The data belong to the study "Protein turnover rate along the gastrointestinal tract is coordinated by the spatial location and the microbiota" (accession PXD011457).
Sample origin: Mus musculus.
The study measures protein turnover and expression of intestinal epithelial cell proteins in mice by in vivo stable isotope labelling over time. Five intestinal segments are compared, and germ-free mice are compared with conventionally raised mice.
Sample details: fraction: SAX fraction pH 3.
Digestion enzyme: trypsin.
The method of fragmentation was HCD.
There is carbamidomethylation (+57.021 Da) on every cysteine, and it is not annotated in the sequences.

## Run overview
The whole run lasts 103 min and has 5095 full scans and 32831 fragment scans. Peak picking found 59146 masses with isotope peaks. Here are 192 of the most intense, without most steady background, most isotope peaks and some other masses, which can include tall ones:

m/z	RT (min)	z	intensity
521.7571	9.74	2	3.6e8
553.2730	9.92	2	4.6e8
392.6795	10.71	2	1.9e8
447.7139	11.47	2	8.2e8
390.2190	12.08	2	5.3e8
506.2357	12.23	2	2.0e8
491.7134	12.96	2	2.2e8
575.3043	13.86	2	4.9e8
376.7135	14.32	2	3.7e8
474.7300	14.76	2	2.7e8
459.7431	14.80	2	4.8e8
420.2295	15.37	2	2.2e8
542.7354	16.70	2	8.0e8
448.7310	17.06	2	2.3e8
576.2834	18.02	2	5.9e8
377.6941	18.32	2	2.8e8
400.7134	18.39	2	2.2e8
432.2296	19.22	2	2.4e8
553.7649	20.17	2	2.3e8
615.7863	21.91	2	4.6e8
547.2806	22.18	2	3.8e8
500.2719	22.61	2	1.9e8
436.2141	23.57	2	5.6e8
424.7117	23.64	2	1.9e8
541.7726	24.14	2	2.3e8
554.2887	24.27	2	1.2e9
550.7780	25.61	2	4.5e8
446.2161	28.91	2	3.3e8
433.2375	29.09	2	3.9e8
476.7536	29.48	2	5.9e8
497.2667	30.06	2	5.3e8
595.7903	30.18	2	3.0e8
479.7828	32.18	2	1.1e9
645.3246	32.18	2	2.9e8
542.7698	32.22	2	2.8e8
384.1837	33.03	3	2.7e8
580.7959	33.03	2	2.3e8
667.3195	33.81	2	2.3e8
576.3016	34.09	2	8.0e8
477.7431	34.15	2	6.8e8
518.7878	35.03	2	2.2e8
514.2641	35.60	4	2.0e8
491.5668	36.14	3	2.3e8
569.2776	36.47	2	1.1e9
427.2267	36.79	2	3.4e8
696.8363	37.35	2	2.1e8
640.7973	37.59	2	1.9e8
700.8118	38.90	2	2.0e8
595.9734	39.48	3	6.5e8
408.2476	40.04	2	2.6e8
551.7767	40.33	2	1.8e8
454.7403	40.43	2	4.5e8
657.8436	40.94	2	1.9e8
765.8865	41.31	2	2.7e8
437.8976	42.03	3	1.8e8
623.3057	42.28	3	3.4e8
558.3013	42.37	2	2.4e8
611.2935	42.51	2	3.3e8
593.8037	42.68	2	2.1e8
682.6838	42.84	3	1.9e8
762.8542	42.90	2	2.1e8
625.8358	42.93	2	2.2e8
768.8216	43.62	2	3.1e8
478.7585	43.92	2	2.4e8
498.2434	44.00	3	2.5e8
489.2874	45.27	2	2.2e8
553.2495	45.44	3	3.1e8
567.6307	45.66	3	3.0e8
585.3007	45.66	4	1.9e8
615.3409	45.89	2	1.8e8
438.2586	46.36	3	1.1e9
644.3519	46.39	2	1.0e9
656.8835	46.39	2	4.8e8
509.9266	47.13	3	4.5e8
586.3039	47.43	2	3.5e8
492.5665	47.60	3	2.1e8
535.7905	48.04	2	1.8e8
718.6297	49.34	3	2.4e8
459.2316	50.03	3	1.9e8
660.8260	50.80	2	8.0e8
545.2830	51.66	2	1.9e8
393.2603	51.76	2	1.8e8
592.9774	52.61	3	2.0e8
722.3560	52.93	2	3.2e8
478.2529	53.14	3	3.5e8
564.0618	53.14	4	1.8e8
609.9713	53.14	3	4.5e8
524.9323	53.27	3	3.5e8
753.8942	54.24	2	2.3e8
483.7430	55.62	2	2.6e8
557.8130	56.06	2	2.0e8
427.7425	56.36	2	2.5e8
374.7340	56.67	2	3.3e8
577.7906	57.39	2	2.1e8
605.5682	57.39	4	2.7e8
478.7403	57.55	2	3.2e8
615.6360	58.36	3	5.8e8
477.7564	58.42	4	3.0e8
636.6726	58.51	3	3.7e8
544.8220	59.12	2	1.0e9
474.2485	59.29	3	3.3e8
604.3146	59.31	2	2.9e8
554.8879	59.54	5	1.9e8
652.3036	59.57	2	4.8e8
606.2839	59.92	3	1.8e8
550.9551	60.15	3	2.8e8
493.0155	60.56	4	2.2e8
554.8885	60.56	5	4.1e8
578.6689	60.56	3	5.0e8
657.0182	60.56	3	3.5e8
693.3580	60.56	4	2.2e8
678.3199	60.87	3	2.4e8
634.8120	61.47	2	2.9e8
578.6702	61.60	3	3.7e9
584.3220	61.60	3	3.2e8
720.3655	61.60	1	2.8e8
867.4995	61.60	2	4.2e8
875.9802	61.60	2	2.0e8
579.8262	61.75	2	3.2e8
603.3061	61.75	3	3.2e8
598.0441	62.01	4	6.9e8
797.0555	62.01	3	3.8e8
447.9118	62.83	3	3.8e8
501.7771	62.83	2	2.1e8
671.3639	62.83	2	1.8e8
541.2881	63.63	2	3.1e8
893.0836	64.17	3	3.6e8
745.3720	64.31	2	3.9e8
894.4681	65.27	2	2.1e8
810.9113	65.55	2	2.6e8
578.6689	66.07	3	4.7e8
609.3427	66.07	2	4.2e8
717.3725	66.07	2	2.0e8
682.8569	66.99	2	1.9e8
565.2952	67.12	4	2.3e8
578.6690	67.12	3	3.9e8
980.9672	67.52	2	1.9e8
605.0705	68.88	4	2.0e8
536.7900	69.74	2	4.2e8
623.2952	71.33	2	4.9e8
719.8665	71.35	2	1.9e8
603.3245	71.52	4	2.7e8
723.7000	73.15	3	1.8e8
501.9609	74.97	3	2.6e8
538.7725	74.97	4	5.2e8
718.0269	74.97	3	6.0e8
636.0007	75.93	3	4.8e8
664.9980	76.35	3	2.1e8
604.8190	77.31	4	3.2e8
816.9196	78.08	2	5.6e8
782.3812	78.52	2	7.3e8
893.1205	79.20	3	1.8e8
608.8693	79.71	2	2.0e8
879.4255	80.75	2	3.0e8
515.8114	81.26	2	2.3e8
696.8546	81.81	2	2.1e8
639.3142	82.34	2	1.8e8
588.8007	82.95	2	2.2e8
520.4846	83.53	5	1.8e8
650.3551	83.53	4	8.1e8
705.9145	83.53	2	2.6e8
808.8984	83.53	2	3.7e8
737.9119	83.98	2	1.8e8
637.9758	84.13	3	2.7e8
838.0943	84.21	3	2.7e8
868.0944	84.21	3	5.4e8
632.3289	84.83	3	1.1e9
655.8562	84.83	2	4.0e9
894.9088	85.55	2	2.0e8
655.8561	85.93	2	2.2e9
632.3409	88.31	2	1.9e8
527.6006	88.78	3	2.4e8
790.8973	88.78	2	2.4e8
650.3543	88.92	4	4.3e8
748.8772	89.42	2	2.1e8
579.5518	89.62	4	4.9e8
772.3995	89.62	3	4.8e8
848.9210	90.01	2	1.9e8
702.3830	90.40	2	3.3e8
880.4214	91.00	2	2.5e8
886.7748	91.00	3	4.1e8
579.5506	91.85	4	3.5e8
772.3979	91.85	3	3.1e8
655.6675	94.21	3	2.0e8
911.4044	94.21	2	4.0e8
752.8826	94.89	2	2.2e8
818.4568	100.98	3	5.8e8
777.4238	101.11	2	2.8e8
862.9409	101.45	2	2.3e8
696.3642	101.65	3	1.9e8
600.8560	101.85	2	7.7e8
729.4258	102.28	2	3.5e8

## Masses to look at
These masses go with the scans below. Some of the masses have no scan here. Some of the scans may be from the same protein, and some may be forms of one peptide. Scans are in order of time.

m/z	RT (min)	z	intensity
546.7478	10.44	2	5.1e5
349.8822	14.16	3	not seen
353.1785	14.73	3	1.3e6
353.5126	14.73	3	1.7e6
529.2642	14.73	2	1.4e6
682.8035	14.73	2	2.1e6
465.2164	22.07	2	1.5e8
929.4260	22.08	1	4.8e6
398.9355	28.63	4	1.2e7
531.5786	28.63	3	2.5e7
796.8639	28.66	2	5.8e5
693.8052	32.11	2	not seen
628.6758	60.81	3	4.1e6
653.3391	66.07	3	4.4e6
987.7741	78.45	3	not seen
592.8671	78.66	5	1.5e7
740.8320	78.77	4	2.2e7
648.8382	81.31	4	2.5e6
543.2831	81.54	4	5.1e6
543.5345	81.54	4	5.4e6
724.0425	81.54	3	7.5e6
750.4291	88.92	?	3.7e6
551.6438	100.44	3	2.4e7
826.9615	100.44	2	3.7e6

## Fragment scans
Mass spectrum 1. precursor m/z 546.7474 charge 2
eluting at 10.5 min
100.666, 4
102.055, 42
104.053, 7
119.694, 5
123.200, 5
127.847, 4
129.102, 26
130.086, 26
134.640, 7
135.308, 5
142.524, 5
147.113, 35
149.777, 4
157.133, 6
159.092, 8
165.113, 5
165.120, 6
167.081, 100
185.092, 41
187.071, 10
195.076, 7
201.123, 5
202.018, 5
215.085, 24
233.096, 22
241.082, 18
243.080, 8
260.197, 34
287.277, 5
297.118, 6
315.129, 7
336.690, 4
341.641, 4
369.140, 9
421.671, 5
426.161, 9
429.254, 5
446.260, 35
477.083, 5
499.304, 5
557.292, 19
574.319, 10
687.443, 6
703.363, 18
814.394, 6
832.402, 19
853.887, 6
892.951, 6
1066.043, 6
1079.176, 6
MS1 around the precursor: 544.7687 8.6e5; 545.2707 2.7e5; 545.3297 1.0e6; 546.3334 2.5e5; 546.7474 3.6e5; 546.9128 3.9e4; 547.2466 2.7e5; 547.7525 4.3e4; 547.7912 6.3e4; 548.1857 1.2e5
Sequence: EMEEQGEIK
Certainty: 99%
Source protein: Ecotropic viral integration site 5 protein (Evi5, P97366)
Peak annotations: y1 (147.113); y2 (260.197); y4 (446.260); y5 (574.319); y6 (703.363); y7 (832.402); y1-H2O (129.102); y1-NH3 (130.086); y5-NH3 (557.292); y7-H2O (814.394); b2-H2O (243.080); a1 (102.055); a2 (233.096); GE internal (187.071); EQG-H2O internal (297.118); EQG internal (315.129); M immonium (104.053)

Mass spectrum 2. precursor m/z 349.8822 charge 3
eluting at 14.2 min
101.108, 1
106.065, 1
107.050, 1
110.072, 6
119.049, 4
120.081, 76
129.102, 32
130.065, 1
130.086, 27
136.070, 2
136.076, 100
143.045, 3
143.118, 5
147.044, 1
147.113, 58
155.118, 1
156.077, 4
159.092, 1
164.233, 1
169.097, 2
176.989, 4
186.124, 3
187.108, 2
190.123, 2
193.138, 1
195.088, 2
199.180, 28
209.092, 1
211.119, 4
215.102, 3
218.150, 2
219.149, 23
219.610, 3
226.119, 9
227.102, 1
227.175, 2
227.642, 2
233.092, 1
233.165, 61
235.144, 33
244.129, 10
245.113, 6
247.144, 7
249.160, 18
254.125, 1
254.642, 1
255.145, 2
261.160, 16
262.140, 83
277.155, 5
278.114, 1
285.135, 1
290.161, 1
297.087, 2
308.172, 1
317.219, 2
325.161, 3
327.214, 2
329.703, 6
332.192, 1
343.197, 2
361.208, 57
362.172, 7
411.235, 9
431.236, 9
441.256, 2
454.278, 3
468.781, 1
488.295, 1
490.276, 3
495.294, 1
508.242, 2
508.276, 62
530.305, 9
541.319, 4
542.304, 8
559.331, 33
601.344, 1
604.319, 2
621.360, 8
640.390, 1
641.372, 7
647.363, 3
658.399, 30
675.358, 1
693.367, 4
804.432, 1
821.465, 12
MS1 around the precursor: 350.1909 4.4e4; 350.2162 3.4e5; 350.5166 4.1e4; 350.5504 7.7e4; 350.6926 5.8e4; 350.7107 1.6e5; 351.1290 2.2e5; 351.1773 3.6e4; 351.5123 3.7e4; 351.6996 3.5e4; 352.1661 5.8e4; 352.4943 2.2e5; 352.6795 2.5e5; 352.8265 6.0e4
Sequence: IIYVARNAK
Certainty: 99%
Source protein: Sulfotransferase 1 family member D1 (Sult1d1, Q3UZZ6) (or a close relative)
Peak annotations: y1 (147.113); y2 (218.150); y3 (332.192); y4 (488.295); y5 (559.331); y6 (658.399); y6²⁺ (329.703); y7 (821.465); y7²⁺ (411.235); b2 (227.175); y1-H2O (129.102); y1-NH3 (130.086); y5-NH3 (542.304); y6-NH3 (641.372); y7-NH3 (804.432); a2 (199.180); VAR internal (327.214); VARN internal (441.256); YVAR internal (490.276); K immonium (101.108); Y immonium (136.076)

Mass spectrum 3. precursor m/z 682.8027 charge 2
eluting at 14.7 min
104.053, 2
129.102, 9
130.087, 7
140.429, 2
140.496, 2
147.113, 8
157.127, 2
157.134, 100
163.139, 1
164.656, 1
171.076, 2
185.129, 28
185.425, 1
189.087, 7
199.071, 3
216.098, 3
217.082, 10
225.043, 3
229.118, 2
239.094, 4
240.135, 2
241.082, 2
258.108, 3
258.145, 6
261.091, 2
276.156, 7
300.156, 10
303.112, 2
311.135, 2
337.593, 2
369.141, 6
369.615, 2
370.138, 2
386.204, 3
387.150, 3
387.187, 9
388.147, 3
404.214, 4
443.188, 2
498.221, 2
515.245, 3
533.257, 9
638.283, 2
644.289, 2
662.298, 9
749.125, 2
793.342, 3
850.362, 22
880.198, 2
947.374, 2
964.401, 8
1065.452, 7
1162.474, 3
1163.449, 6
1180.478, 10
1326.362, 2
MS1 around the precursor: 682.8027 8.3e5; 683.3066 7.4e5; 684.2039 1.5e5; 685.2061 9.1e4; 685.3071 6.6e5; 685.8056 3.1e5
Sequence: AIDTNGMEEQEK
Certainty: 99%
Source protein: Protein EFR3 homolog A (Efr3a, Q8BG67)
Peak annotations: y1 (147.113); y2 (276.156); y3 (404.214); y4 (533.257); y5 (662.298); y6 (793.342); y7 (850.362); y8 (964.401); y9 (1065.452); y10 (1180.478); b2 (185.129); b3 (300.156); b5 (515.245); y1-H2O (129.102); y1-NH3 (130.087); y2-H2O (258.145); y3-H2O (386.204); y3-NH3 (387.187); y5-H2O (644.289); y8-NH3 (947.374); y10-H2O (1162.474); y10-NH3 (1163.449); y11-H2O²⁺ (638.283); b5-NH3 (498.221); a2 (157.134); DT-CO internal (189.087); DT-H2O internal (199.071); TN internal (216.098); DT internal (217.082); ID internal (229.118); EQ internal (258.108); ME internal (261.091); NGM internal (303.112); EEQ-H2O internal (369.141); EEQ internal (387.150); DTNG internal (388.147); M immonium (104.053)

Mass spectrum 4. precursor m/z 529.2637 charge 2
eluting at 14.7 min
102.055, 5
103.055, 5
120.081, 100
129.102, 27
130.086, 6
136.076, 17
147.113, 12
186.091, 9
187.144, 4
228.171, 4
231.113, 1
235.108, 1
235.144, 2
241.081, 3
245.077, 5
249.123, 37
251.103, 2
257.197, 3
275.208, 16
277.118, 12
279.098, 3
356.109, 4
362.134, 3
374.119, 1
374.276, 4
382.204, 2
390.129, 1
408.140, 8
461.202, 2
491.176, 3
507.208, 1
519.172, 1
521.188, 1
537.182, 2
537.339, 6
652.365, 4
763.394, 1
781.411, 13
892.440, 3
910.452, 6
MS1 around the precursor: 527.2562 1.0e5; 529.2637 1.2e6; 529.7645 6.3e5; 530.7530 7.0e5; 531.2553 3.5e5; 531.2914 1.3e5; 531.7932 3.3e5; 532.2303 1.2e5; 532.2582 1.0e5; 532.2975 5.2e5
Sequence: FEEDYVKK
Certainty: 99%
Source protein: Sulfotransferase 1 family member D1 (Sult1d1, Q3UZZ6)
Peak annotations: y1 (147.113); y2 (275.208); y3 (374.276); y4 (537.339); y5 (652.365); y6 (781.411); y7 (910.452); b2 (277.118); b4 (521.188); y1-H2O (129.102); y1-NH3 (130.086); y2-H2O (257.197); y6-H2O (763.394); y6-H2O²⁺ (382.204); y7-H2O (892.440); a2 (249.123); VK internal (228.171); ED internal (245.077); DY-CO internal (251.103); DY internal (279.098); EED-H2O internal (356.109); EED internal (374.119); EDY-H2O internal (390.129); EDY internal (408.140); EDYV internal (507.208); EEDY internal (537.182); E immonium (102.055); F immonium (120.081); Y immonium (136.076)

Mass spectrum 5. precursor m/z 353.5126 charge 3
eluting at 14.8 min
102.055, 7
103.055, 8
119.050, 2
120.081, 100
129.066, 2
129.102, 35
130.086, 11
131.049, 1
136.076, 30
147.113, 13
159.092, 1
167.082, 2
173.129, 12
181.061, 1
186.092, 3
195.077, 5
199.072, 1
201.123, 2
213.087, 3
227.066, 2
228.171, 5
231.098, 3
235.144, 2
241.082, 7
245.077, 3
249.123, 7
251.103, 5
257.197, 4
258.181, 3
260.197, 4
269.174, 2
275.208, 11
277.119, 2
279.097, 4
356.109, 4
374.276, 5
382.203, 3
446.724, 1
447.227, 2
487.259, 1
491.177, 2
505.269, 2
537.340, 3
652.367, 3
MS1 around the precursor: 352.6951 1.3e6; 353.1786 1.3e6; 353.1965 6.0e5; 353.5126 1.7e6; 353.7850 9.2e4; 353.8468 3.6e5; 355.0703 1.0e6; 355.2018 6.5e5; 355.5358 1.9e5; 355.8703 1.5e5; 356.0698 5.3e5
Sequence: FEEDYVKK at M+1
Certainty: 99%
Source protein: Sulfotransferase 1 family member D1 (Sult1d1, Q3UZZ6)
Peak annotations: y1 (147.113); y2 (275.208); y3 (374.276); y4 (537.340); y4²⁺ (269.174); y5 (652.367); b2 (277.119); y1-H2O (129.102); y1-NH3 (130.086); y2-H2O (257.197); y2-NH3 (258.181); y6-H2O²⁺ (382.203); y7-H2O²⁺ (446.724); a2 (249.123); ED-H2O internal (227.066); VK internal (228.171); ED internal (245.077); DY-CO internal (251.103); DY internal (279.097); E immonium (102.055); F immonium (120.081); Y immonium (136.076); y7-H2O²⁺ 13C (447.227)

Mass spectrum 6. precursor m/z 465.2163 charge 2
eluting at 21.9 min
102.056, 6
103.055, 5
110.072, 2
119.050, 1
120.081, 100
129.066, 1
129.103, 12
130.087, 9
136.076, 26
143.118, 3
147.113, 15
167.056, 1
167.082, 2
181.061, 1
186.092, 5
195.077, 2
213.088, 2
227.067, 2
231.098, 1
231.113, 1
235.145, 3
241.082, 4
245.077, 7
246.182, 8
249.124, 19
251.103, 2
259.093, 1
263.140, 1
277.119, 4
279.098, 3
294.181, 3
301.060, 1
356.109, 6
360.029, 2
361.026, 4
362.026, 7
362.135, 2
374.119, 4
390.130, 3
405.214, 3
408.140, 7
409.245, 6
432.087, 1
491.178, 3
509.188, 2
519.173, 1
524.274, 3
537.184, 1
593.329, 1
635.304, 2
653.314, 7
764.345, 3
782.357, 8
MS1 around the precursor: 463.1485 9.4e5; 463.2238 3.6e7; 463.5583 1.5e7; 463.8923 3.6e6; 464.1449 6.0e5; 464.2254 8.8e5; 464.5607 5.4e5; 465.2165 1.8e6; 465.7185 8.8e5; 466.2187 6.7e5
Against scan 4, this peptide measures about 128.09 Da lighter. Shared peaks include scan 4's b2 and y1. Moved by the same mass: scan 4's y3 to 246.182 (y2 here), y4 to 409.245 (y3 here), y5 to 524.274 (y4 here), y6 to 653.314 (y5 here), y7 to 782.357 (y6 here).
Sequence: FEEDYVK
Certainty: 99%
Source protein: Sulfotransferase 1 family member D1 (Sult1d1, Q3UZZ6)
Peak annotations: y1 (147.113); y2 (246.182); y3 (409.245); y4 (524.274); y5 (653.314); y6 (782.357); b2 (277.119); y1-H2O (129.103); y1-NH3 (130.087); y5-H2O (635.304); y6-H2O (764.345); a2 (249.124); ED-H2O internal (227.067); EE-CO internal (231.098); YV-CO internal (235.145); EE-H2O internal (241.082); ED internal (245.077); DY-CO internal (251.103); EE internal (259.093); YV internal (263.140); DY internal (279.098); EED-H2O internal (356.109); EED internal (374.119); EDY-H2O internal (390.130); EDY internal (408.140); EEDY internal (537.184); E immonium (102.056); F immonium (120.081); Y immonium (136.076)

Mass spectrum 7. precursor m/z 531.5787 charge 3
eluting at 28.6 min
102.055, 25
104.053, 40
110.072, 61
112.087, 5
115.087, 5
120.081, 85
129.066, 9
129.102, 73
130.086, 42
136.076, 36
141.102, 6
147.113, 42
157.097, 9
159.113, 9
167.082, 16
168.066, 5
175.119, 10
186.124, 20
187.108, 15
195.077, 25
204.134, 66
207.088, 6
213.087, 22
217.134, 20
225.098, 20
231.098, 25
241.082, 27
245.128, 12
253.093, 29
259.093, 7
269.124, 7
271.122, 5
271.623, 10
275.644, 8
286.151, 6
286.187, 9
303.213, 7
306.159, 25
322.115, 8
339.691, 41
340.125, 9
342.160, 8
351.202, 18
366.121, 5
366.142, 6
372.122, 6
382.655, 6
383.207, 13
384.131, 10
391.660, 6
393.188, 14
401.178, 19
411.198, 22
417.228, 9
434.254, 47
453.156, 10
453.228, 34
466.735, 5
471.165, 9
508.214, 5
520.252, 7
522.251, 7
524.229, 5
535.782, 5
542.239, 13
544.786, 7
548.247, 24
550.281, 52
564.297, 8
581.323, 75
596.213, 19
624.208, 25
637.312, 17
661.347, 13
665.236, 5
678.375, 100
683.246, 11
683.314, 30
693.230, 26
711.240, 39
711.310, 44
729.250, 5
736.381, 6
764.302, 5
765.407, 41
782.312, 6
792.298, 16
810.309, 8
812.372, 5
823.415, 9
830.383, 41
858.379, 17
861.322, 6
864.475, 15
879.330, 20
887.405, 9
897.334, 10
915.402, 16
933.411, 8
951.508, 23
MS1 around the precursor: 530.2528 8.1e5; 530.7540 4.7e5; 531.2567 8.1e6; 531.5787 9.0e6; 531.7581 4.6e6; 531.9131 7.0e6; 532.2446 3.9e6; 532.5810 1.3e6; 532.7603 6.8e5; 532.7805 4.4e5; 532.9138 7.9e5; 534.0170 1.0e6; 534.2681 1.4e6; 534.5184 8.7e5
Sequence: EEMDHSVSPFMRK
Certainty: 99%
Source protein: Sulfotransferase 1 family member D1 (Sult1d1, Q3UZZ6)
Peak annotations: y1 (147.113); y2 (303.213); y3 (434.254); y4 (581.323); y5 (678.375); y5²⁺ (339.691); y6 (765.407); y6²⁺ (383.207); y7 (864.475); y8 (951.508); y9²⁺ (544.786); b2 (259.093); b6 (729.250); y1-H2O (129.102); y1-NH3 (130.086); y2-NH3 (286.187); y3-NH3 (417.228); y4-NH3 (564.297); y5-NH3 (661.347); y9-H2O²⁺ (535.782); b2-H2O (241.082); b3-H2O (372.122); b5-H2O (624.208); b6-H2O (711.240); b7-H2O (810.309); b8-H2O (897.334); a1 (102.055); a2 (231.098); SV-CO internal (159.113); SV internal (187.108); HS-H2O internal (207.088); PF-CO internal (217.134); HS internal (225.098); PF internal (245.128); DH internal (253.093); DHS-H2O internal (322.115); DHS internal (340.125); MDH internal (384.131); HSVS internal (411.198); MDHS internal (471.165); M immonium (104.053); H immonium (110.072); R-NH3 immonium (112.087); F immonium (120.081)
Another precursor seems to contribute: ERDFYFGK/2 at m/z 531.26, with y2 (204.134); b2 (286.151); y3 (351.202); b3 (401.178); b4 (548.247); b5 (711.310); b6 (858.379); b7 (915.402)

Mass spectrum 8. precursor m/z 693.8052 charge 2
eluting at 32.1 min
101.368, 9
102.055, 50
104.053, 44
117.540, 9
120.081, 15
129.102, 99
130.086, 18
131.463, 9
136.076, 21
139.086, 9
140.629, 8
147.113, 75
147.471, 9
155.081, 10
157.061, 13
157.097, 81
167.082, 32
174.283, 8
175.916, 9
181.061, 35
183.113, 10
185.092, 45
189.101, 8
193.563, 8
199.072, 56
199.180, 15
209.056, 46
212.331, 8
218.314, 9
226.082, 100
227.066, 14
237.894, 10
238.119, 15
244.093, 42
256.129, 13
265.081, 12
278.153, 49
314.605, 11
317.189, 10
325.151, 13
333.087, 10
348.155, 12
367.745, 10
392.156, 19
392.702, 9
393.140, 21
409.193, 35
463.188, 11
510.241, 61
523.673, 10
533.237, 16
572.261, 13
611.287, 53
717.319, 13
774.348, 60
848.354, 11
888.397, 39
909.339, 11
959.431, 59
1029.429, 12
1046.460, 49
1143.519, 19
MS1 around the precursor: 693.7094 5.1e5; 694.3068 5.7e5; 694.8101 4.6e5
Sequence: ENPSANYTTMMK
Certainty: 99%
Source protein: Sulfotransferase 1 family member D1 (Sult1d1, Q3UZZ6)
Peak annotations: y1 (147.113); y2 (278.153); y3 (409.193); y4 (510.241); y5 (611.287); y6 (774.348); y7 (888.397); y8 (959.431); y9 (1046.460); y10 (1143.519); y10²⁺ (572.261); b2 (244.093); y1-H2O (129.102); y1-NH3 (130.086); y9-NH3 (1029.429); b2-H2O (226.082); b2-NH3 (227.066); a1 (102.055); PS-CO internal (157.097); PS-H2O internal (167.082); PS internal (185.092); PSA-H2O internal (238.119); PSA internal (256.129); PSANY internal (533.237); M immonium (104.053); Y immonium (136.076)

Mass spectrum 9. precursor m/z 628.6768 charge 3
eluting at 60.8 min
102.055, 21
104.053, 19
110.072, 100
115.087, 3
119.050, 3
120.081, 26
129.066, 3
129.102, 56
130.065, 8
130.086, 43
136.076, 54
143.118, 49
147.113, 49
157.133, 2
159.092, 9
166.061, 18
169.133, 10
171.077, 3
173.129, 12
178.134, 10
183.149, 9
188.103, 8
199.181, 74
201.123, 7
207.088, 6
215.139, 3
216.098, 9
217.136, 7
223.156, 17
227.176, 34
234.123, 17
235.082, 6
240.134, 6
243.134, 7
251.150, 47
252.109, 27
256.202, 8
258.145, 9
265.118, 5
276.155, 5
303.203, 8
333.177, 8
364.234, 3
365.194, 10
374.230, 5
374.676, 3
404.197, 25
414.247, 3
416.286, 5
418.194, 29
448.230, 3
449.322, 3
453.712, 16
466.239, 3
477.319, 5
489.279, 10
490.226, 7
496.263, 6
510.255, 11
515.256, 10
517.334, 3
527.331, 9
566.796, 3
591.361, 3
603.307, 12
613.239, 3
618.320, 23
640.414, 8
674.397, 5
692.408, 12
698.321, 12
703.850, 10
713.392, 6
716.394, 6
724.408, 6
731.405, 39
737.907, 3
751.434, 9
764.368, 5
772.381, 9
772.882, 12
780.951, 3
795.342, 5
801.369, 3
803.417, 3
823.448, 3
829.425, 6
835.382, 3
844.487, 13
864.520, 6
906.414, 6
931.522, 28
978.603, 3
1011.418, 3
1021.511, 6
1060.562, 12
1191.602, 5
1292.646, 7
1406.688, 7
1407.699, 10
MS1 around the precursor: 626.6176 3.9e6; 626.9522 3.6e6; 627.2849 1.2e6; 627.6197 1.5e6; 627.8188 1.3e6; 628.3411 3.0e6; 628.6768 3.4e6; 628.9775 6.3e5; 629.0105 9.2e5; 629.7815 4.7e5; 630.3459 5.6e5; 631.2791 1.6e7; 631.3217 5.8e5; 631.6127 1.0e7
Sequence: IILHNTMESLLERGEK at M+1
Certainty: 90%
Source protein: Synaptobrevin homolog YKT6 (Ykt6, Q9CQW1)
Peak annotations: y1 (147.113); y2 (276.155); y3 (333.177); y4 (489.279); y5 (618.320); y6 (731.405); y7 (844.487); y8 (931.522); y9 (1060.562); y10 (1191.602); y11 (1292.646); y12 (1406.688); y12²⁺ (703.850); y13²⁺ (772.381); y13³⁺ (515.256); b2 (227.176); b4 (477.319); b5 (591.361); b6 (692.408); b7 (823.448); y1-H2O (129.102); y1-NH3 (130.086); y2-H2O (258.145); y6-H2O (713.392); b6-H2O (674.397); b9-H2O (1021.511); a2 (199.181); a4 (449.322); SL-CO internal (173.129); NT-CO internal (188.103); SL internal (201.123); LE-CO internal (215.139); NT internal (216.098); LH-CO internal (223.156); LE internal (243.134); LH internal (251.150); HN internal (252.109); ILH internal (364.234); LHN internal (365.194); LHNT internal (466.239); E immonium (102.055); M immonium (104.053); H immonium (110.072); y13²⁺ 13C (772.882); y12 13C (1407.699)

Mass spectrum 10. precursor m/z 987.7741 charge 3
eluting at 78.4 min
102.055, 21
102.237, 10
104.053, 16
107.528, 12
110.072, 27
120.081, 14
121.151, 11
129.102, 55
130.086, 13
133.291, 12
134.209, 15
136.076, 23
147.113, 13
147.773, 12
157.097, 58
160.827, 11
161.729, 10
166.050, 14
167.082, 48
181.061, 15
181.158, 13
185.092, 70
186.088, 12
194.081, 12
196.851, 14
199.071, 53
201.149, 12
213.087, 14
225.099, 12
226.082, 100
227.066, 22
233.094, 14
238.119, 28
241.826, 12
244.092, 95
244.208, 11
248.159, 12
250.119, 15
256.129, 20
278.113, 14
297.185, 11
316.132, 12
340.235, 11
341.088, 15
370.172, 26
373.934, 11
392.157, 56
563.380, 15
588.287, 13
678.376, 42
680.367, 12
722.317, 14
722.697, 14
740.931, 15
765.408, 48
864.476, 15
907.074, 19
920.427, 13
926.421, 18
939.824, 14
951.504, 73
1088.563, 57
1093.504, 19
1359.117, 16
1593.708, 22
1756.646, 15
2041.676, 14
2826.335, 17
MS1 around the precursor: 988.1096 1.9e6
Sequence: ENPSANYTTMMKEEMDHSVSPFMRK at M+1
Certainty: 90%
Source protein: Sulfotransferase 1 family member D1 (Sult1d1, Q3UZZ6)
Peak annotations: y1 (147.113); y5 (678.376); y6 (765.408); y7 (864.476); y8 (951.504); y9 (1088.563); y15²⁺ (926.421); y23²⁺ (1359.117); b2 (244.092); y1-H2O (129.102); y1-NH3 (130.086); b2-H2O (226.082); b2-NH3 (227.066); a1 (102.055); PSA-H2O internal (238.119); PSA internal (256.129); NPSA internal (370.172); M immonium (104.053); H immonium (110.072); F immonium (120.081); Y immonium (136.076)

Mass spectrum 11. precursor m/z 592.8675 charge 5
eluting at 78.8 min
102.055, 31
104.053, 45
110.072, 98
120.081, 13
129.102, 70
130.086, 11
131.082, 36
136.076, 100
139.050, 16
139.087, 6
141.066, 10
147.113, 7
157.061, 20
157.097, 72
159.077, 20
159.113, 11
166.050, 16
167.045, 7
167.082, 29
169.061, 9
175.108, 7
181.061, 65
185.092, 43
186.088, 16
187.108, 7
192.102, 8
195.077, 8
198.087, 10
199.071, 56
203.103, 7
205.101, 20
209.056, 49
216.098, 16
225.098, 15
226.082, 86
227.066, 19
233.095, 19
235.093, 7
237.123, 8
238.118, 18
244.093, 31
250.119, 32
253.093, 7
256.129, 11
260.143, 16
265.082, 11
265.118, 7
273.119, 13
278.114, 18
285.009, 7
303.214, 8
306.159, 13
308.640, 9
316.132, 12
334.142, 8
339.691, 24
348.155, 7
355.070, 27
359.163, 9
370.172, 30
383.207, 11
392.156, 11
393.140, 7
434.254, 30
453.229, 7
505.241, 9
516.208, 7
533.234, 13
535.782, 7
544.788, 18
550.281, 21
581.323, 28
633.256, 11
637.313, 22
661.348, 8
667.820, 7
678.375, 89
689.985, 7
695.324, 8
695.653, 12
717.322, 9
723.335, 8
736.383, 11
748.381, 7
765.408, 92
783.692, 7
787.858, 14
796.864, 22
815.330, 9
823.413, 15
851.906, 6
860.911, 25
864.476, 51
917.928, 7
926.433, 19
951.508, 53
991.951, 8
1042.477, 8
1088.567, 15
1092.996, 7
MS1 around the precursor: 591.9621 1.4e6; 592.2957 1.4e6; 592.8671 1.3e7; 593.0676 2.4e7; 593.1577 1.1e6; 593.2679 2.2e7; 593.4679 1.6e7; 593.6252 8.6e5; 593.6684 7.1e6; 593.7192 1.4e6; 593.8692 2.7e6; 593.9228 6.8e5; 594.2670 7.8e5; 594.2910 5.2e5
Against scan 7, the neutral mass is about 1367.59 Da heavier. Shared peaks include scan 7's y4, y5, y5²⁺, y6, y6²⁺, y7, y8 and y9²⁺.
Sequence: ENPSANYTTMMKEEMDHSVSPFMRK
Certainty: 99%
Source protein: Sulfotransferase 1 family member D1 (Sult1d1, Q3UZZ6)
Peak annotations: y1 (147.113); y2 (303.214); y3 (434.254); y4 (581.323); y5 (678.375); y5²⁺ (339.691); y6 (765.408); y6²⁺ (383.207); y7 (864.476); y8 (951.508); y9 (1088.567); y9²⁺ (544.788); y11²⁺ (667.820); y13²⁺ (796.864); y14²⁺ (860.911); y15²⁺ (926.433); y16²⁺ (991.951); y17²⁺ (1042.477); y17³⁺ (695.324); y18²⁺ (1092.996); b2 (244.093); y1-H2O (129.102); y1-NH3 (130.086); y5-NH3 (661.348); y6-NH3 (748.381); y9-H2O²⁺ (535.782); y12-H2O²⁺ (723.335); y13-H2O²⁺ (787.858); y14-H2O²⁺ (851.906); b2-H2O (226.082); b2-NH3 (227.066); a1 (102.055); a2 (216.098); SA-CO internal (131.082); SA-H2O internal (141.066); PS-CO internal (157.097); SA internal (159.077); SV-CO internal (159.113); PS-H2O internal (167.082); TT-CO internal (175.108); PS internal (185.092); AN internal (186.088); SV internal (187.108); TT internal (203.103); TM-CO internal (205.101); HS internal (225.098); TM internal (233.095); YT-CO internal (237.123); PSA-H2O internal (238.118); NY-CO internal (250.119); DH internal (253.093); PSA internal (256.129); MK internal (260.143); YT internal (265.118); SAN internal (273.119); NY internal (278.114); TTM-H2O internal (316.132); TTM internal (334.142); NPSA internal (370.172); PSANY internal (533.234); M immonium (104.053); H immonium (110.072); F immonium (120.081); Y immonium (136.076); y17³⁺ 13C (695.653)

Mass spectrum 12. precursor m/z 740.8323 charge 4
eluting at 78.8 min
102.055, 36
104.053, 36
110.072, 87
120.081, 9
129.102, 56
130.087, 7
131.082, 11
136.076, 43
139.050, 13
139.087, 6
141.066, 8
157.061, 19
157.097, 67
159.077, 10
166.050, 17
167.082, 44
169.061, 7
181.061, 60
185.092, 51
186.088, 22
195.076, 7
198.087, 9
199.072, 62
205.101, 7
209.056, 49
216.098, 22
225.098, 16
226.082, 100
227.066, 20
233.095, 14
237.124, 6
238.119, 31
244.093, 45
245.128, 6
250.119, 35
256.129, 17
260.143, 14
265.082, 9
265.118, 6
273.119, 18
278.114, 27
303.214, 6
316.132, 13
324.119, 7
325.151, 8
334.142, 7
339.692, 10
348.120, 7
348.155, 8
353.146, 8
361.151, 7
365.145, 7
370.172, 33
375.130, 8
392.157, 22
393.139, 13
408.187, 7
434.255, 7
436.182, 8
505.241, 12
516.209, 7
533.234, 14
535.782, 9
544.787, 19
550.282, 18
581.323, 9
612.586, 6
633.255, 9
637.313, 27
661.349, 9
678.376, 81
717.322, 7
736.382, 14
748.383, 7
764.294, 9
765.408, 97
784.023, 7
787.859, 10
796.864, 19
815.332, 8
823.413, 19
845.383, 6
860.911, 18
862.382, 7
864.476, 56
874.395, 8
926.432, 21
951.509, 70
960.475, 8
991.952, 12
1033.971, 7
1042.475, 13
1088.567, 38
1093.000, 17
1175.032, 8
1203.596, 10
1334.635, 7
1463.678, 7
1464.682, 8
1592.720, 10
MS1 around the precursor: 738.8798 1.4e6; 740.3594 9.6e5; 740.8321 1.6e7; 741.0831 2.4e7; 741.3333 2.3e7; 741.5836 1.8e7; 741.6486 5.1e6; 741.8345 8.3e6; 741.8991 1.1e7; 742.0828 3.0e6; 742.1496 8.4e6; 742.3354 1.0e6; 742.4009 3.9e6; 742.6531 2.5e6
Same neutral mass as scan 11, at another charge and at about the same time. Recurring here: that scan's y9, y9²⁺, y13²⁺, y14²⁺, y15²⁺, y16²⁺, y17²⁺ and y18²⁺.
Sequence: ENPSANYTTMMKEEMDHSVSPFMRK
Certainty: 99%
Source protein: Sulfotransferase 1 family member D1 (Sult1d1, Q3UZZ6)
Peak annotations: y2 (303.214); y3 (434.255); y4 (581.323); y5 (678.376); y5²⁺ (339.692); y6 (765.408); y7 (864.476); y8 (951.509); y9 (1088.567); y9²⁺ (544.787); y10 (1203.596); y11 (1334.635); y12 (1463.678); y13 (1592.720); y13²⁺ (796.864); y14²⁺ (860.911); y15²⁺ (926.432); y16²⁺ (991.952); y17²⁺ (1042.475); y18²⁺ (1093.000); b2 (244.093); y1-H2O (129.102); y1-NH3 (130.087); y5-NH3 (661.349); y6-NH3 (748.383); y9-H2O²⁺ (535.782); y13-H2O²⁺ (787.859); y17-NH3²⁺ (1033.971); b2-H2O (226.082); b2-NH3 (227.066); b3-NH3 (324.119); a1 (102.055); a2 (216.098); SA-CO internal (131.082); SA-H2O internal (141.066); PS-CO internal (157.097); SA internal (159.077); PS-H2O internal (167.082); PS internal (185.092); AN internal (186.088); TM-CO internal (205.101); HS internal (225.098); TM internal (233.095); YT-CO internal (237.124); PSA-H2O internal (238.119); PF internal (245.128); NY-CO internal (250.119); PSA internal (256.129); MK internal (260.143); YT internal (265.118); SAN internal (273.119); NY internal (278.114); TTM-H2O internal (316.132); TTM internal (334.142); NPSA internal (370.172); SANY internal (436.182); PSANY internal (533.234); M immonium (104.053); H immonium (110.072); F immonium (120.081); Y immonium (136.076); y12 13C (1464.682)

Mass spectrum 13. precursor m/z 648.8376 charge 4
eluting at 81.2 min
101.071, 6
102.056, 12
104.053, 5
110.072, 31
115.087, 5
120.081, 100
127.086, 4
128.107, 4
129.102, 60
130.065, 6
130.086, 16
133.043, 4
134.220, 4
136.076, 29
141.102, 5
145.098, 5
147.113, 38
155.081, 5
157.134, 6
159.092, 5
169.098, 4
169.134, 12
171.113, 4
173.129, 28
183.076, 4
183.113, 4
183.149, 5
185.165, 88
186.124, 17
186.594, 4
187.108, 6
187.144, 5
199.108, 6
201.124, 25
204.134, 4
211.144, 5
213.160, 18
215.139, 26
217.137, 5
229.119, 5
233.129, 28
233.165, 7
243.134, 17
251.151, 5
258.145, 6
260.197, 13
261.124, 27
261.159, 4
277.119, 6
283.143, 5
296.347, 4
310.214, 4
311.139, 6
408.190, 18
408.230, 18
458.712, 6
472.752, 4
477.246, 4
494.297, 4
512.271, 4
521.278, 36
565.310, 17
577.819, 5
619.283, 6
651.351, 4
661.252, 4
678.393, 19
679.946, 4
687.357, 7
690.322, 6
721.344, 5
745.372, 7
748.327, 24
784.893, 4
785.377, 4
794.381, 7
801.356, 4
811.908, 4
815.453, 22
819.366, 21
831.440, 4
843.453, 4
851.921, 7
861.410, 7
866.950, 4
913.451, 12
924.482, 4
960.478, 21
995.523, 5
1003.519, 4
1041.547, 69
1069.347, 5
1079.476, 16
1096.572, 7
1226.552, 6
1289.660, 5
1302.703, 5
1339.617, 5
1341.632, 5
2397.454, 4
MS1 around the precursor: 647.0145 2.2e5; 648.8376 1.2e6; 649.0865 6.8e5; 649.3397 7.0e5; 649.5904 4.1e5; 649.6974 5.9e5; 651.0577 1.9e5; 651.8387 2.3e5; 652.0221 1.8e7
Sequence: VIETRTMEAPYFLPEHIFRDK
Certainty: 99%
Source protein: Protein EFR3 homolog A (Efr3a, Q8BG67)
Peak annotations: y1 (147.113); y4 (565.310); y5 (678.393); y6 (815.453); y6²⁺ (408.230); y7²⁺ (472.752); y8 (1041.547); y8²⁺ (521.278); y9²⁺ (577.819); y10²⁺ (651.351); b2 (213.160); b7 (831.440); b8 (960.478); y1-H2O (129.102); y1-NH3 (130.086); y8-H2O²⁺ (512.271); a2 (185.165); AP-CO internal (141.102); AP internal (169.098); LP-CO internal (183.149); LP internal (211.144); IE-CO internal (215.139); PY-CO internal (233.129); FL-CO internal (233.165); IE internal (243.134); HI internal (251.151); PY internal (261.124); FL internal (261.159); YF-CO internal (283.143); YF internal (311.139); PYF internal (408.190); LPEH internal (477.246); E immonium (102.056); M immonium (104.053); H immonium (110.072); F immonium (120.081); Y immonium (136.076)

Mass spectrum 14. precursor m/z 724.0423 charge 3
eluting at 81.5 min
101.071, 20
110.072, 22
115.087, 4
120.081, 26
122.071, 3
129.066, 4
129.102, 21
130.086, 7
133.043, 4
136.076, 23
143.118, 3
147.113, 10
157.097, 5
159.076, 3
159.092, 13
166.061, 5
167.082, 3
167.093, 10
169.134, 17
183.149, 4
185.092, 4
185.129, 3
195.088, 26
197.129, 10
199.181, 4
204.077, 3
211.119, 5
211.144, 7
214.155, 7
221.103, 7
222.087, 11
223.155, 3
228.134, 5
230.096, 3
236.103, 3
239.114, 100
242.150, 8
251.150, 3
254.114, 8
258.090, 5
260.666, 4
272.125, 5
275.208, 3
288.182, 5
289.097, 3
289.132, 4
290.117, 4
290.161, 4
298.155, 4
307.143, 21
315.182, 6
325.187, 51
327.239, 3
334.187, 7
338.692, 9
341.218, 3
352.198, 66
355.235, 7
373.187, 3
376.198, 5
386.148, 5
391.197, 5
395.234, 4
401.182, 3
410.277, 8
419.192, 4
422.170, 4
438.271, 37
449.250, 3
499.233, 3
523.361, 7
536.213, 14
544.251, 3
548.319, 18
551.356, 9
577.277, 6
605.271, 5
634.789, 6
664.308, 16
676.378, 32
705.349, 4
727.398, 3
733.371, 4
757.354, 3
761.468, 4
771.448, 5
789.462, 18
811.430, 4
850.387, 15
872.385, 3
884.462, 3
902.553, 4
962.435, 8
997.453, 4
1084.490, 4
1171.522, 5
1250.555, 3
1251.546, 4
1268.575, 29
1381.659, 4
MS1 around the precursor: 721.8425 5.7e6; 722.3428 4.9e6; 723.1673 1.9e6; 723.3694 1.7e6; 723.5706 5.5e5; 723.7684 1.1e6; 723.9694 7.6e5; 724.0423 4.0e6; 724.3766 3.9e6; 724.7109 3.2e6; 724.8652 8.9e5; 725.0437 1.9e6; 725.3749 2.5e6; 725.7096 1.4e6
Sequence: THLPVQLLPSSFWKNDCK
Certainty: 99%
Source protein: Sulfotransferase 1 family member D1 (Sult1d1, Q3UZZ6)
Peak annotations: y1 (147.113); y2 (307.143); y3 (422.170); y4 (536.213); y5 (664.308); y6 (850.387); y7 (997.453); y7²⁺ (499.233); y8 (1084.490); y9 (1171.522); y10 (1268.575); y10²⁺ (634.789); y11 (1381.659); b2 (239.114); b3 (352.198); b4 (449.250); b5 (548.319); b6 (676.378); b6²⁺ (338.692); b7 (789.462); b7²⁺ (395.234); b8 (902.553); y1-H2O (129.102); y1-NH3 (130.086); y2-H2O (289.132); y2-NH3 (290.117); y10-H2O (1250.555); y10-NH3 (1251.546); b2-H2O (221.103); b3-H2O (334.187); b7-H2O (771.448); a2 (211.119); a7 (761.468); PS-CO internal (157.097); PS-H2O internal (167.082); PV-CO internal (169.134); LP-CO internal (183.149); PS internal (185.092); PV internal (197.129); LP internal (211.144); QL-CO internal (214.155); HL-CO internal (223.155); VQ internal (228.134); QL internal (242.150); HL internal (251.150); PSS-H2O internal (254.114); PSS internal (272.125); WK internal (315.182); PVQ internal (325.187); VQL internal (341.218); QLL internal (355.235); PSSF internal (419.192); LPVQ internal (438.271); WKND internal (544.251); PVQLL internal (551.356); PSSFW internal (605.271); PSSFWK internal (733.371); Q immonium (101.071); H immonium (110.072); F immonium (120.081); C(cam) immonium (133.043); W immonium (159.092)

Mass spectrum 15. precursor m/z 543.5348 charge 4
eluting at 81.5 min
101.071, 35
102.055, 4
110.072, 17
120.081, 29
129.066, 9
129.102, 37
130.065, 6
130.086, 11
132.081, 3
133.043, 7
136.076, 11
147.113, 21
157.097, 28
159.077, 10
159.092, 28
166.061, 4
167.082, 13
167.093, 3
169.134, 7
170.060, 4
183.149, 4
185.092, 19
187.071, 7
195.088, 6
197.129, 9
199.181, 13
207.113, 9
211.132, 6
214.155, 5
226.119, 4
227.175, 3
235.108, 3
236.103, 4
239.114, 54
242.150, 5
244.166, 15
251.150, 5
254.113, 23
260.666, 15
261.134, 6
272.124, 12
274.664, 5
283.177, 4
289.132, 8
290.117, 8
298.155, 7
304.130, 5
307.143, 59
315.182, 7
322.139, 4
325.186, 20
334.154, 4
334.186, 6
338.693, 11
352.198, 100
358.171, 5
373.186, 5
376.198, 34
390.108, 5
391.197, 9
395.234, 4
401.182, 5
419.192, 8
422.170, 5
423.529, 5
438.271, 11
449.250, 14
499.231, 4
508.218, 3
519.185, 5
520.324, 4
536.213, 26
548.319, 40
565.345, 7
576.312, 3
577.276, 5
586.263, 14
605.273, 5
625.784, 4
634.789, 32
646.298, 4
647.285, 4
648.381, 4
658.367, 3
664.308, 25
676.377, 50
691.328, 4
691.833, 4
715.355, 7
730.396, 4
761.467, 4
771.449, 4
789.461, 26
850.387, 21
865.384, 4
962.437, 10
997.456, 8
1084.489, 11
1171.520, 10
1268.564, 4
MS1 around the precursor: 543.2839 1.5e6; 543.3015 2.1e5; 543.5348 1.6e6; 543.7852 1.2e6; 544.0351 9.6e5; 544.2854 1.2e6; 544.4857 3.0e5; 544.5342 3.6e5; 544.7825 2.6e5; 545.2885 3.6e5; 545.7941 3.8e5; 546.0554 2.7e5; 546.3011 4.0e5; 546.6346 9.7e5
Sequence: THLPVQLLPSSFWKNDCK at M+1
Certainty: 99%
Source protein: Sulfotransferase 1 family member D1 (Sult1d1, Q3UZZ6)
Peak annotations: y1 (147.113); y2 (307.143); y3 (422.170); y4 (536.213); y5 (664.308); y6 (850.387); y7 (997.456); y7²⁺ (499.231); y8 (1084.489); y9 (1171.520); y9²⁺ (586.263); y10 (1268.564); y10²⁺ (634.789); y10³⁺ (423.529); y11²⁺ (691.328); b2 (239.114); b3 (352.198); b4 (449.250); b5 (548.319); b5²⁺ (274.664); b6 (676.377); b6²⁺ (338.693); b7 (789.461); b7²⁺ (395.234); y1-H2O (129.102); y1-NH3 (130.086); y2-H2O (289.132); y2-NH3 (290.117); y4-NH3 (519.185); y5-H2O (646.298); y5-NH3 (647.285); y10-H2O²⁺ (625.784); b3-H2O (334.186); b6-H2O (658.367); b7-H2O (771.449); a5 (520.324); a6 (648.381); a7 (761.467); PS-CO internal (157.097); PS-H2O internal (167.082); PV-CO internal (169.134); PS internal (185.092); PV internal (197.129); LL-CO internal (199.181); SF-CO internal (207.113); QL-CO internal (214.155); LL internal (227.175); SF internal (235.108); QL internal (242.150); HL internal (251.150); PSS-H2O internal (254.113); PSS internal (272.124); SSF-H2O internal (304.130); WK internal (315.182); SSF internal (322.139); PVQ internal (325.186); FW internal (334.154); KND internal (358.171); NDC internal (390.108); PSSF internal (419.192); LPVQ internal (438.271); SSFW internal (508.218); PSSFW internal (605.273); Q immonium (101.071); H immonium (110.072); F immonium (120.081); C(cam) immonium (133.043); W immonium (159.092); y11²⁺ 13C (691.833)

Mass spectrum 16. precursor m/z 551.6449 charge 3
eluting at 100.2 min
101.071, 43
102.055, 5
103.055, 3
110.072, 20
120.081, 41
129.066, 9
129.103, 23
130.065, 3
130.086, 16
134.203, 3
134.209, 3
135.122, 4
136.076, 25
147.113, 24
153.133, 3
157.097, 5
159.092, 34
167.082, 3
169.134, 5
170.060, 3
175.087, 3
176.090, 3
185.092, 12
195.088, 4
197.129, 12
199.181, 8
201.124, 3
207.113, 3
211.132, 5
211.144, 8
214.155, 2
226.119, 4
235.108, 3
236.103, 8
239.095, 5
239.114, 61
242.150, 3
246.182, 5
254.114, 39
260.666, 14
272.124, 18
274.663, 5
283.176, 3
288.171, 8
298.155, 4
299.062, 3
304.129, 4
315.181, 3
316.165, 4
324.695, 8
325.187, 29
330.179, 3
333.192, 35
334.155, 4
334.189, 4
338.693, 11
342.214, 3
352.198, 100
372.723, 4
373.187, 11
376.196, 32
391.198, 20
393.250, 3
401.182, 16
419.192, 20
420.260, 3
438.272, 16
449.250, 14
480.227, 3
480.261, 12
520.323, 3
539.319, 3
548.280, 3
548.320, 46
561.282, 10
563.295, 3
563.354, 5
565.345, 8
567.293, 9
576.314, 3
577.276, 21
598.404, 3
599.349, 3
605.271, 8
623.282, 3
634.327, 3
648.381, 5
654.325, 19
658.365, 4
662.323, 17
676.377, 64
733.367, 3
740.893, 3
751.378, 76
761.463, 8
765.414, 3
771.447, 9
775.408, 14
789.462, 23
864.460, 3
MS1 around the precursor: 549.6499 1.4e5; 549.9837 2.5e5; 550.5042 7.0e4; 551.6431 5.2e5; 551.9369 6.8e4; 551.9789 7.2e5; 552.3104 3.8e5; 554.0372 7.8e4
Compared with scan 14, the neutral mass is about 517.19 Da lighter. Recurring here: that scan's b2, b3, b4, b5, b6, b6²⁺, b7 and y1. Moved by the same mass: that scan's y6 to 333.192 (y2 here), y7 to 480.261 (y3 here), y8 to 567.293 (y4 here), y9 to 654.325 (y5 here), y10 to 751.378 (y6 here).
Sequence: THLPVQLLPSSFWK
Certainty: 99%
Source protein: Sulfotransferase 1 family member D1 (Sult1d1, Q3UZZ6)
Peak annotations: y1 (147.113); y2 (333.192); y3 (480.261); y4 (567.293); y5 (654.325); y6 (751.378); y6²⁺ (376.196); y7 (864.460); b2 (239.114); b3 (352.198); b4 (449.250); b5 (548.320); b5²⁺ (274.663); b6 (676.377); b6²⁺ (338.693); b7 (789.462); y1-H2O (129.103); y1-NH3 (130.086); y2-H2O (315.181); y2-NH3 (316.165); y6-H2O (733.367); b3-H2O (334.189); b6-H2O (658.365); b6-NH3²⁺ (330.179); b7-H2O (771.447); a5 (520.323); a6 (648.381); a7 (761.463); PS-CO internal (157.097); PS-H2O internal (167.082); PV-CO internal (169.134); PS internal (185.092); PV internal (197.129); SF-CO internal (207.113); LP internal (211.144); QL-CO internal (214.155); SF internal (235.108); QL internal (242.150); PSS-H2O internal (254.114); PSS internal (272.124); PVQ internal (325.187); FW internal (334.155); PSSF internal (419.192); LPVQ internal (438.272); PSSFW internal (605.271); Q immonium (101.071); H immonium (110.072); F immonium (120.081); W immonium (159.092)

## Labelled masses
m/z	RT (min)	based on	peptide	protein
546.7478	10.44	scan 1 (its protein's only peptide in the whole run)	EMEEQGEIK	Evi5 (rests on one peptide)
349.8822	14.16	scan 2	IIYVARNAK	Sult1d1 (or a close relative)
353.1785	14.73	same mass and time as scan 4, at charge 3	FEEDYVKK	Sult1d1
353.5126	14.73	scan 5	FEEDYVKK at M+1	Sult1d1
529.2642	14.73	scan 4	FEEDYVKK	Sult1d1
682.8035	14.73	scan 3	AIDTNGMEEQEK	Efr3a
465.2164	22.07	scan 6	FEEDYVK	Sult1d1
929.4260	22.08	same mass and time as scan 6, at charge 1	FEEDYVK	Sult1d1
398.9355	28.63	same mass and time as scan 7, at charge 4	EEMDHSVSPFMRK	Sult1d1
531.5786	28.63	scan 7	EEMDHSVSPFMRK	Sult1d1
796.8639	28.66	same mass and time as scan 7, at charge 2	EEMDHSVSPFMRK	Sult1d1
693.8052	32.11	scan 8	ENPSANYTTMMK	Sult1d1
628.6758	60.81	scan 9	IILHNTMESLLERGEK at M+1	Ykt6
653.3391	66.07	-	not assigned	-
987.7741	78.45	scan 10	ENPSANYTTMMKEEMDHSVSPFMRK at M+1	Sult1d1
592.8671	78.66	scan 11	ENPSANYTTMMKEEMDHSVSPFMRK	Sult1d1
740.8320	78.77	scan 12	ENPSANYTTMMKEEMDHSVSPFMRK	Sult1d1
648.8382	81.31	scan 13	VIETRTMEAPYFLPEHIFRDK	Efr3a
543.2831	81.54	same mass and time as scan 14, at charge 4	THLPVQLLPSSFWKNDCK	Sult1d1
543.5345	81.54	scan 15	THLPVQLLPSSFWKNDCK at M+1	Sult1d1
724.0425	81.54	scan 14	THLPVQLLPSSFWKNDCK	Sult1d1
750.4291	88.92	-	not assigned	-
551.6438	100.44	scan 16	THLPVQLLPSSFWK	Sult1d1
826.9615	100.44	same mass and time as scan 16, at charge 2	THLPVQLLPSSFWK	Sult1d1

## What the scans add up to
- Scans 2, 4, 5, 6, 7, 8, 10, 11, 12, 14, 15 and 16: 8 peptides of Sulfotransferase 1 family member D1 (Sult1d1, Q3UZZ6). These scans cover residues 107-133, 234-258 and 276-283 of its 295 residues. 1 of the peptides could also come from a close relative.
- Scans 3 and 13: 2 peptides of Protein EFR3 homolog A (Efr3a, Q8BG67). These scans cover residues 622-642 and 732-743 of its 819 residues.